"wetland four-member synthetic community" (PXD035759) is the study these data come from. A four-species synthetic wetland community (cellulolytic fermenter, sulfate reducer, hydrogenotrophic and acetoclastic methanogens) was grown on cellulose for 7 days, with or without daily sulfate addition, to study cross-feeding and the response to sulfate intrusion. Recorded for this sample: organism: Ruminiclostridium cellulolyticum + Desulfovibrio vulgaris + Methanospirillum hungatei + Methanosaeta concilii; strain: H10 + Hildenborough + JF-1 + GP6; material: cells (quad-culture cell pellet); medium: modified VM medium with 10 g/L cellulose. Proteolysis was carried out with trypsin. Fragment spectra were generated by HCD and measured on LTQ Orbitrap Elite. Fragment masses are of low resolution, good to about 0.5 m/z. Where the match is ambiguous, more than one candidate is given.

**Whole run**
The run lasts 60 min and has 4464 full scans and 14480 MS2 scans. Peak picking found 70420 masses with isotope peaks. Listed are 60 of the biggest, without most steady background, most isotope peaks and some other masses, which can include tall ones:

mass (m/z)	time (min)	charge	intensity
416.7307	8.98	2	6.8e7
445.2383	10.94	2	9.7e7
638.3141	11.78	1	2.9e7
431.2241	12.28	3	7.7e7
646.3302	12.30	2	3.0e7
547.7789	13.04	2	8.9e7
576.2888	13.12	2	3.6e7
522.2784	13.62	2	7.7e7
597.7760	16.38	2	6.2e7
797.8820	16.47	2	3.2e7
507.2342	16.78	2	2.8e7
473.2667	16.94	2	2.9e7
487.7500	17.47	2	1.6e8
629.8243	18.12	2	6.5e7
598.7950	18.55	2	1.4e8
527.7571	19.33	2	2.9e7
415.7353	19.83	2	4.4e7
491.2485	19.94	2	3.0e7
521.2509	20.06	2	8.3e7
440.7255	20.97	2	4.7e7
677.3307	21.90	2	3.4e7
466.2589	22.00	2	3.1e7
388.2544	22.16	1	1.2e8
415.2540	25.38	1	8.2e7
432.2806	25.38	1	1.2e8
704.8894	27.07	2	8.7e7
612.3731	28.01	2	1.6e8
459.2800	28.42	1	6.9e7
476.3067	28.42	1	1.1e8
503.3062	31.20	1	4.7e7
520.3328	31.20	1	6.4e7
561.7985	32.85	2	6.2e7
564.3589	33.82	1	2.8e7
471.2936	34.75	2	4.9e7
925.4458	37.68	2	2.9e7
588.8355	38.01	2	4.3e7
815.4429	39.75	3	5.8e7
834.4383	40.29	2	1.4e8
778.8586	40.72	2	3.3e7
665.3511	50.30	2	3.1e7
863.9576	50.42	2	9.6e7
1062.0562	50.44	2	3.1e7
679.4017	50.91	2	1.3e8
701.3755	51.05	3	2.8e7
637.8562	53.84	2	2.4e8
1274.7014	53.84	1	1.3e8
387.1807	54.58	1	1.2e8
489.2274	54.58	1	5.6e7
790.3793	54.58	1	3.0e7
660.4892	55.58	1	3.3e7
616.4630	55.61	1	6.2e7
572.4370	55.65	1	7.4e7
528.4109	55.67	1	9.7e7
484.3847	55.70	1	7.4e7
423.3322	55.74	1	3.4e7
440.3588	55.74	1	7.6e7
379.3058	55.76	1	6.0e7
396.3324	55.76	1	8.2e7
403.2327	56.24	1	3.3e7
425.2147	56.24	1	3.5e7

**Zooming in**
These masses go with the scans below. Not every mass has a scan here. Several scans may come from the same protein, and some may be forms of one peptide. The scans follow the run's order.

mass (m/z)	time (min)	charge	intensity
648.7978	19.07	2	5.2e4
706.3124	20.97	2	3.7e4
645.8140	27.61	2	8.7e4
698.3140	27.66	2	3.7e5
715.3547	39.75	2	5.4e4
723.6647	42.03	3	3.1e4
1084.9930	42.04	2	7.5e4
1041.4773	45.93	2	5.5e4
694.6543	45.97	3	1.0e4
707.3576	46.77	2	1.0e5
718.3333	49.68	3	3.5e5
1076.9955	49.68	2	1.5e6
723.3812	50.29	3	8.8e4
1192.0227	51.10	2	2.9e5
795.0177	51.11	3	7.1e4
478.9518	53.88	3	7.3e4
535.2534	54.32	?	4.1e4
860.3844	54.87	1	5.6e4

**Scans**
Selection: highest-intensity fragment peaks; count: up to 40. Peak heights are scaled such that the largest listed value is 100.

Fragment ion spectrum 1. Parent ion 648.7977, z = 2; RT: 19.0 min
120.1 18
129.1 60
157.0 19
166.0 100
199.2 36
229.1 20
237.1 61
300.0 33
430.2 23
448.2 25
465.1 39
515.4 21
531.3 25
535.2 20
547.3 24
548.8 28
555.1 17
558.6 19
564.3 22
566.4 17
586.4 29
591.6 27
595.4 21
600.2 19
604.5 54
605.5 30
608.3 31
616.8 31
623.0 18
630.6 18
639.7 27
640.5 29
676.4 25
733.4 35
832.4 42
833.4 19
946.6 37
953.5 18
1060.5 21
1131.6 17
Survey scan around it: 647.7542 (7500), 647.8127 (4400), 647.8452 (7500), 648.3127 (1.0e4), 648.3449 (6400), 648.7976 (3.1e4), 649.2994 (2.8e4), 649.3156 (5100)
Annotated peaks: immonium F = 120.1, a2 = 129.1, b2 = 157.0, y1 = 166.0, y2 = 237.1, y4-NH3 = 448.2, y4 = 465.1, b5 = 515.4, y5-NH3 = 547.3, y5 = 564.3, b11++ = 566.4, b6 = 586.4, parent-H2O++ = 639.7, b7 = 733.4, b8 = 832.4, b8 isotope = 833.4, b9 = 946.6, b10 = 1060.5, b11 = 1131.6
Rank 1: GVKDDAFVNNAM(ox)
Probability: 99%
Protein: SLH domain-containing protein (Ccel_3398, B8I1Q1)

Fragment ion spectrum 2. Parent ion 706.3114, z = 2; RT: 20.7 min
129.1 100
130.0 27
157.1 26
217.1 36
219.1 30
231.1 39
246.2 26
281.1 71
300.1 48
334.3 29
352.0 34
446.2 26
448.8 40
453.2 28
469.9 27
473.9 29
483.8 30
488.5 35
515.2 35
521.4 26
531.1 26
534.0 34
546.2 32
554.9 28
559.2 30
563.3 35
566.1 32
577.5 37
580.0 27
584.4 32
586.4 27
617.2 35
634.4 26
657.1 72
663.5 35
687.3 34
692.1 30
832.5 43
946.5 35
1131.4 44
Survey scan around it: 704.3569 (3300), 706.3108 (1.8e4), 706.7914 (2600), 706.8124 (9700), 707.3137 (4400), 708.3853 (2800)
Compared with scan 1, this peptide measures about 115.03 Da heavier. The peaks in common include that scan's b2, b5, b6, b8, b9 and b11. Moved by the same mass: that scan's y1 to 281.1 (y2 here), y2 to 352.0 (y3 here), y4 to 580.0 (y5 here).
Annotated peaks: a2 = 129.1, b2 = 157.1, y2 = 281.1, y3-H2O = 334.3, y3 = 352.0, b9++ = 473.9, b5 = 515.2, b10++ = 531.1, y5 = 580.0, b6 = 586.4, b8 = 832.5, b9 = 946.5, b11 = 1131.4
Rank 1: GVKDDAFVNNAM(ox)D
Probability: 99%
Protein: SLH domain-containing protein (Ccel_3398, B8I1Q1)

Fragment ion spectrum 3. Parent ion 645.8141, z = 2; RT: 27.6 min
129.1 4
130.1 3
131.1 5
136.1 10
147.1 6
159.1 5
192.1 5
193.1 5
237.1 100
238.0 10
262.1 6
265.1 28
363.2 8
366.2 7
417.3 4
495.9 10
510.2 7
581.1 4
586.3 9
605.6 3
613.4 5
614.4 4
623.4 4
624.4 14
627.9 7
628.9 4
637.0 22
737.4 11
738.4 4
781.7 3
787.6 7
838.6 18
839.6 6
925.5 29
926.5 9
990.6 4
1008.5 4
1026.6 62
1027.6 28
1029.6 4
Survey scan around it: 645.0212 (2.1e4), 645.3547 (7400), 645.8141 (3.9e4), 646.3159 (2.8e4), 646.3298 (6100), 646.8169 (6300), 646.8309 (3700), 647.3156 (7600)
Annotated peaks: y1-H2O = 129.1, immonium Y = 136.1, y1 = 147.1, a2 = 237.1, y2 = 262.1, b2 = 265.1, y3 = 363.2, b3 = 366.2, y4 = 510.2, y10-H2O++ = 586.3, y5 = 624.4, parent-H2O++ = 637.0, y6 = 737.4, y6 isotope = 738.4, y7 = 838.6, y7 isotope = 839.6, y8 = 925.5, y8 isotope = 926.5, y9-H2O = 1008.5, y9 = 1026.6, y9 isotope = 1027.6, b9 = 1029.6
Rank 1: TYTSTLNFTDK
Probability: 99%
Protein: SLH domain-containing protein (Ccel_3398, B8I1Q1)

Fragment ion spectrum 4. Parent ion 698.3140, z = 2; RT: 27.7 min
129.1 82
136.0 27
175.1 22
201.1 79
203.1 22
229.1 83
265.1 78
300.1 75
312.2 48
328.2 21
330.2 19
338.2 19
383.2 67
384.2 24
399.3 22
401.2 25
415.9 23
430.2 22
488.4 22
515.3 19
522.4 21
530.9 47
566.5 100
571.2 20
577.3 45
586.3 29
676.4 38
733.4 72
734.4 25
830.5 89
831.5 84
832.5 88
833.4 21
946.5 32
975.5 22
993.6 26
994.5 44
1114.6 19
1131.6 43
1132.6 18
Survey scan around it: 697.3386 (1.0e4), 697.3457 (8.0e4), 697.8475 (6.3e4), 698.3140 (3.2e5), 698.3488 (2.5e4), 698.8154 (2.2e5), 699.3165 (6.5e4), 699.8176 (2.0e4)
Relative to scan 2, this peptide measures about 15.99 Da lighter. Recurring here: that scan's b5, b6, b8, b9, b10++ and b11. Shifted by that mass: that scan's y2 to 265.1.
Annotated peaks: a2 = 129.1, y2 = 265.1, b4-NH3 = 383.2, b4-NH3 isotope = 384.2, b5 = 515.3, b10++ = 530.9, b11++ = 566.5, b6 = 586.3, b7 = 733.4, b7 isotope = 734.4, b8 = 832.5, b8 isotope = 833.4, b9 = 946.5, b11-NH3 = 1114.6, b11 = 1131.6, b11 isotope = 1132.6
Rank 1: GVKDDAFVNNAMD
Probability: 99%
Protein: SLH domain-containing protein (Ccel_3398, B8I1Q1)

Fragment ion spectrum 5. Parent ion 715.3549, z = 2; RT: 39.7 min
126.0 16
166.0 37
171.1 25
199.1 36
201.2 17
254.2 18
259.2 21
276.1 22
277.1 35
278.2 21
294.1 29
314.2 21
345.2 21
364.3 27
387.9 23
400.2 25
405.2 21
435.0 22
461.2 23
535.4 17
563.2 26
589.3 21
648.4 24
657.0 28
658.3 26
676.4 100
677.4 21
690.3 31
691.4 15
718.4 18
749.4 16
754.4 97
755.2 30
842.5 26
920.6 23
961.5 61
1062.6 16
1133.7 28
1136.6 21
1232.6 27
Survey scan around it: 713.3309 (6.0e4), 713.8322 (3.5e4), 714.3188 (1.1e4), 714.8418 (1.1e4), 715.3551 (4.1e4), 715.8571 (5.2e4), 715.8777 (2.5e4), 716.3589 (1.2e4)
Annotated peaks: y1 = 166.0, a3 = 259.2, y2-H2O = 276.1, y2-NH3 = 277.1, y2 = 294.1, b4 = 400.2, a5 = 535.4, b5 = 563.2, a6 = 648.4, b6-H2O = 658.3, b6 = 676.4, b6 isotope = 677.4, y6 = 754.4, y6 isotope = 755.2, b8 = 920.6, b10 = 1136.6
Rank 1: KASIYIPFSEQM(ox)
Probability: 99%
Protein: SLH domain-containing protein (Ccel_3398, B8I1Q1)

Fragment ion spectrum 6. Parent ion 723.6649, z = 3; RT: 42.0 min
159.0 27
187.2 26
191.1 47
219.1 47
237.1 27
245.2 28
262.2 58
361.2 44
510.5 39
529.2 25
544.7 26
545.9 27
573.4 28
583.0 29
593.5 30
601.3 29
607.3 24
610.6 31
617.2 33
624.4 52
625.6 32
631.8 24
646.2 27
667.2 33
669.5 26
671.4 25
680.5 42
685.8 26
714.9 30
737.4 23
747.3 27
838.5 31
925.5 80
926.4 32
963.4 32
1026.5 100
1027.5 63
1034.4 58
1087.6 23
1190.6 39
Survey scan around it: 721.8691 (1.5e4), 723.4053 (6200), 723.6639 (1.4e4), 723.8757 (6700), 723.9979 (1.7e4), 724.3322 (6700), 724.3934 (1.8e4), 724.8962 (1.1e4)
Compared with scan 3, this peptide measures about 878.36 Da heavier. Shared peaks include that scan's y2, y4, y5, y6, y7, y8 and y9.
Annotated peaks: a2 = 191.1, b2 = 219.1, y2-NH3 = 245.2, y2 = 262.2, y4 = 510.5, b5-NH3 = 529.2, y5-NH3 = 607.3, b6 = 617.2, y5 = 624.4, y11++ = 646.2, y6 = 737.4, b7-NH3 = 747.3, y7 = 838.5, y8 = 925.5, y8 isotope = 926.4, y9 = 1026.5, y9 isotope = 1027.5
Rank 1: AFVNNAM(ox)DTYTSTLNFTDK
Probability: 99%
Protein: SLH domain-containing protein (Ccel_3398, B8I1Q1)

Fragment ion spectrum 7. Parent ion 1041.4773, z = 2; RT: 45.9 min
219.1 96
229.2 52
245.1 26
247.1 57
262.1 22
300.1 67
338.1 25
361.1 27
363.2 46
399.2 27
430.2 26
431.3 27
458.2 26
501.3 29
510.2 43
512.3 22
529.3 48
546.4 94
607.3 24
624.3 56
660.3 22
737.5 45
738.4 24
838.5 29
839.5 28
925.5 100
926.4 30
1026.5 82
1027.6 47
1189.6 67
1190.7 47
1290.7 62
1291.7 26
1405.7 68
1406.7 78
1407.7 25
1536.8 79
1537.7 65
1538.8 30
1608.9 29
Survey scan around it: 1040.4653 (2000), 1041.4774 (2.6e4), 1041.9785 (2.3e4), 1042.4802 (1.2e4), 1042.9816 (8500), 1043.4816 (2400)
Relative to scan 3, this peptide measures about 791.33 Da heavier. Shared peaks include that scan's y2, y3, y4, y5, y6, y7, y8 and y9.
Annotated peaks: a2 = 219.1, b2-H2O = 229.2, y2-NH3 = 245.1, b2 = 247.1, y2 = 262.1, b3 = 361.1, y3 = 363.2, b4-NH3 = 458.2, y4 = 510.2, b5-NH3 = 529.3, b5 = 546.4, y5-NH3 = 607.3, y5 = 624.3, b6-NH3 = 660.3, y6 = 737.5, y6 isotope = 738.4, y7 = 838.5, y8 = 925.5, y8 isotope = 926.4, y9 = 1026.5, y9 isotope = 1027.6, y10 = 1189.6, y10 isotope = 1190.7, y11 = 1290.7, y11 isotope = 1291.7, y12 = 1405.7, y13 = 1536.8, y13 isotope = 1537.7
Rank 1: FVNNAMDTYTSTLNFTDK
Probability: 99%
Protein: SLH domain-containing protein (Ccel_3398, B8I1Q1)

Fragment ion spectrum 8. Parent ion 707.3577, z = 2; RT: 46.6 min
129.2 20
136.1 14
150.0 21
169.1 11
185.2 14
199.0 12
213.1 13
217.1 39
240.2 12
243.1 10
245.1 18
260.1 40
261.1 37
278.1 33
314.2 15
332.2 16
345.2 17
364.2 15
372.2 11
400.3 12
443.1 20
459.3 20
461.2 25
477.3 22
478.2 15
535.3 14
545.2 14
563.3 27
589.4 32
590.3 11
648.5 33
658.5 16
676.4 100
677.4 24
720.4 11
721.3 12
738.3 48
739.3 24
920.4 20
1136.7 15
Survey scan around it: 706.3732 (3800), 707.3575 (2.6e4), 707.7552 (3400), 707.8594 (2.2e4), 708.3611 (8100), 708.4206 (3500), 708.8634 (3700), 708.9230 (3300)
Compared with scan 5, the neutral mass is about 15.99 Da lighter. The peaks in common include that scan's b4, b5, b6, b8 and b10. Shifted by that mass: that scan's y1 to 150.0, y2 to 278.1, y6 to 738.3.
Annotated peaks: immonium Y = 136.1, y1 = 150.0, y2-H2O = 260.1, y2 = 278.1, a4 = 372.2, b4 = 400.3, y4-NH3 = 477.3, a5 = 535.3, b5-H2O = 545.2, b5 = 563.3, b6-H2O = 658.5, b6 = 676.4, b6 isotope = 677.4, y6-H2O = 720.4, y6-NH3 = 721.3, y6 = 738.3, y6 isotope = 739.3, b8 = 920.4, b10 = 1136.7
Rank 1: KASIYIPFSEQM
Probability: 99%
Protein: SLH domain-containing protein (Ccel_3398, B8I1Q1)

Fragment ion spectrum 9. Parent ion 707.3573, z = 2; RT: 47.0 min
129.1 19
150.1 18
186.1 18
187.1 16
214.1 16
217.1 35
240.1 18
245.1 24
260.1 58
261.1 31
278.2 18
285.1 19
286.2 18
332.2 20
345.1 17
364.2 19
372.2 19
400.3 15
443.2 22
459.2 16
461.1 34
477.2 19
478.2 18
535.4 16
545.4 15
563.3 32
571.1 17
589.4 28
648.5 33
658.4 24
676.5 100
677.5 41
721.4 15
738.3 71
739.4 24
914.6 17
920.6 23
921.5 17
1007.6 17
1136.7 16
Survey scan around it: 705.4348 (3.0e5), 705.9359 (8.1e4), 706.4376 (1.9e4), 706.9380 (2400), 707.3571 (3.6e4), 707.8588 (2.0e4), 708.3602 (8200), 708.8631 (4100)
The same precursor as scan 8 and at about the same time. The peaks in common include scan 8's b4, b5, b6, b8, b10, y1, y2 and y6.
Annotated peaks: y1 = 150.1, y2-H2O = 260.1, y2 = 278.2, a4 = 372.2, b4 = 400.3, b8++ = 461.1, y4-NH3 = 477.2, a5 = 535.4, b5-H2O = 545.4, b5 = 563.3, b6-H2O = 658.4, b6 = 676.5, b6 isotope = 677.5, y6 = 738.3, y6 isotope = 739.4, b8 = 920.6, b8 isotope = 921.5, b9 = 1007.6, b10 = 1136.7
Rank 1: KASIYIPFSEQM
Probability: 99%
Protein: SLH domain-containing protein (Ccel_3398, B8I1Q1)

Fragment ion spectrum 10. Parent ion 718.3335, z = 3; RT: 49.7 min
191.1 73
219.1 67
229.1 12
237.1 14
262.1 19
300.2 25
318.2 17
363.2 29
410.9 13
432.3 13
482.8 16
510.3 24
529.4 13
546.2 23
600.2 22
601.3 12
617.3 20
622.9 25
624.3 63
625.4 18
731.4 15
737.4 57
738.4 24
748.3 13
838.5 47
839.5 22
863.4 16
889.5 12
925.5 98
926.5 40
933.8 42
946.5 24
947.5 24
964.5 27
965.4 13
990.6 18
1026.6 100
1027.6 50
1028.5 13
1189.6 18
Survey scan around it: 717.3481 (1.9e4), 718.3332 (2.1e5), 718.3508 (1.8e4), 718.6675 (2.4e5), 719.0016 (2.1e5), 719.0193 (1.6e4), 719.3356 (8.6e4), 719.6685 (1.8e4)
Compared with scan 6, the neutral mass is about 15.99 Da lighter. The peaks in common include that scan's b6, y2, y4, y5, y6, y7, y8 and y9.
Annotated peaks: a2 = 191.1, b2 = 219.1, y2 = 262.1, b3-H2O = 300.2, b3 = 318.2, y3 = 363.2, b4 = 432.3, b9++ = 482.8, y4 = 510.3, b5-NH3 = 529.4, b5 = 546.2, b6-NH3 = 600.2, b6 = 617.3, y5 = 624.3, y5 isotope = 625.4, y6 = 737.4, y6 isotope = 738.4, b7 = 748.3, y7 = 838.5, y7 isotope = 839.5, b8 = 863.4, y8 = 925.5, y8 isotope = 926.5, b17++ = 946.5, b9 = 964.5, b9 isotope = 965.4, y9 = 1026.6, y9 isotope = 1027.6, y10 = 1189.6
Rank 1: AFVNNAMDTYTSTLNFTDK
Probability: 99%
Protein: SLH domain-containing protein (Ccel_3398, B8I1Q1)

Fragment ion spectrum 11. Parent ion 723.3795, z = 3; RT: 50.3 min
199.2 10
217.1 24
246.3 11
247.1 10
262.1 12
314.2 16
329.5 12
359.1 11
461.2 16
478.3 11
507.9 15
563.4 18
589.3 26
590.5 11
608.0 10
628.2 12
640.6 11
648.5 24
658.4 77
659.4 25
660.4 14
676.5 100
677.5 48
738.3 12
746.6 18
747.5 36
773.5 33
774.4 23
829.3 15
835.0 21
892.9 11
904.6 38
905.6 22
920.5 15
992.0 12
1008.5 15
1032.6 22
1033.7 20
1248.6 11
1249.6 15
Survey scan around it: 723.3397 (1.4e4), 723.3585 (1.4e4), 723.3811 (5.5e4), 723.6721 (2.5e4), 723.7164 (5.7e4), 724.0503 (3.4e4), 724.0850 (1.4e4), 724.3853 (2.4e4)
Relative to scan 8, this peptide measures about 754.42 Da heavier. The peaks in common include scan 8's b5, b6 and b8. Moved by the same mass: scan 8's y1 to 904.6 (y8 here), y2 to 1032.6 (y9 here).
Annotated peaks: y2 = 246.3, y9-H2O++ = 507.9, b5 = 563.4, y6 = 658.4, b6 = 676.5, b6 isotope = 677.5, y7 or b7 = 773.5, y8 = 904.6, b8 = 920.5, y9 = 1032.6, y11 = 1248.6
Rank 1: KASIYIPFSEQMDPTTLVK
Probability: 99%
Protein: SLH domain-containing protein (Ccel_3398, B8I1Q1)

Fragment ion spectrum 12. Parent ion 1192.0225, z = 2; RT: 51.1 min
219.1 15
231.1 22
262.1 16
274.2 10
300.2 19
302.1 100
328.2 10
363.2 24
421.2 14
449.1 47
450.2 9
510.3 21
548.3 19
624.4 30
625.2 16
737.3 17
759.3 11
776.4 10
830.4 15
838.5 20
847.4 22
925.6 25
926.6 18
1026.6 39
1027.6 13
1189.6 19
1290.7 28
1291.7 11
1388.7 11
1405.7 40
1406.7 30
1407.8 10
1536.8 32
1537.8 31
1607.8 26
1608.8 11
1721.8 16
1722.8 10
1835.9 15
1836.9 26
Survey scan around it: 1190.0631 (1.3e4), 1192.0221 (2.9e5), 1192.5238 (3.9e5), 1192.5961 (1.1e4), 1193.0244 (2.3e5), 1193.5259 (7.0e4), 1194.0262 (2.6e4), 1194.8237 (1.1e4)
Relative to scan 10, the neutral mass is about 230.05 Da heavier. Shared peaks include that scan's y3, y4, y5, y6, y7, y8, y9 and y10. Shifted by that mass: scan 10's b2 to 449.1 (b4 here), b3 to 548.3 (b5 here), b5 to 776.4 (b7 here), b6 to 847.4 (b8 here).
Annotated peaks: b2 = 231.1, y2 = 262.1, a3 = 274.2, b3 = 302.1, y3 = 363.2, a4 = 421.2, b4 = 449.1, b4 isotope = 450.2, y4 = 510.3, b5 = 548.3, y5 = 624.4, y5 isotope = 625.2, y6 = 737.3, b7-NH3 = 759.3, b7 = 776.4, b8-NH3 = 830.4, y7 = 838.5, b8 = 847.4, y8 = 925.6, y8 isotope = 926.6, y9 = 1026.6, y9 isotope = 1027.6, y10 = 1189.6, y11 = 1290.7, y11 isotope = 1291.7, y12-NH3 = 1388.7, y12 = 1405.7, y12 isotope = 1406.7, y13 = 1536.8, y13 isotope = 1537.8, y14 = 1607.8, y14 isotope = 1608.8, y15 = 1721.8, y15 isotope = 1722.8, y16 = 1835.9
Rank 1: DDAFVNNAMDTYTSTLNFTDK
Probability: 99%
Protein: SLH domain-containing protein (Ccel_3398, B8I1Q1)

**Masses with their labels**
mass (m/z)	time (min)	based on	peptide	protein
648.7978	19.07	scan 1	GVKDDAFVNNAM(ox)	SLH domain-containing protein (B8I1Q1)
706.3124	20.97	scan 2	GVKDDAFVNNAM(ox)D	SLH domain-containing protein (B8I1Q1)
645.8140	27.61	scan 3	TYTSTLNFTDK	SLH domain-containing protein (B8I1Q1)
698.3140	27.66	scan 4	GVKDDAFVNNAMD	SLH domain-containing protein (B8I1Q1)
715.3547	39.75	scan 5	KASIYIPFSEQM(ox)	SLH domain-containing protein (B8I1Q1)
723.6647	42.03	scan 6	AFVNNAM(ox)DTYTSTLNFTDK	SLH domain-containing protein (B8I1Q1)
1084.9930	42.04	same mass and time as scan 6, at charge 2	AFVNNAM(ox)DTYTSTLNFTDK	SLH domain-containing protein (B8I1Q1)
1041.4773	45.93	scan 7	FVNNAMDTYTSTLNFTDK	SLH domain-containing protein (B8I1Q1)
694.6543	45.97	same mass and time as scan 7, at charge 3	FVNNAMDTYTSTLNFTDK	SLH domain-containing protein (B8I1Q1)
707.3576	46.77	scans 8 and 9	KASIYIPFSEQM	SLH domain-containing protein (B8I1Q1)
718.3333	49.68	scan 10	AFVNNAMDTYTSTLNFTDK	SLH domain-containing protein (B8I1Q1)
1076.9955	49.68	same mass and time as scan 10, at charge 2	AFVNNAMDTYTSTLNFTDK	SLH domain-containing protein (B8I1Q1)
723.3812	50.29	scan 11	KASIYIPFSEQMDPTTLVK	SLH domain-containing protein (B8I1Q1)
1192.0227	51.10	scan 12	DDAFVNNAMDTYTSTLNFTDK	SLH domain-containing protein (B8I1Q1)
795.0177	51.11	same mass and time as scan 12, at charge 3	DDAFVNNAMDTYTSTLNFTDK	SLH domain-containing protein (B8I1Q1)
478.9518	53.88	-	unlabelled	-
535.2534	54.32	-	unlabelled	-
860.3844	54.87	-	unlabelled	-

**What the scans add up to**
- Scans 1, 2, 3, 4, 5, 6, 7, 8, 9, 10, 11 and 12: 8 peptides of SLH domain-containing protein (Ccel_3398, B8I1Q1). These scans cover residues 623-646 and 671-689 of its 974 residues.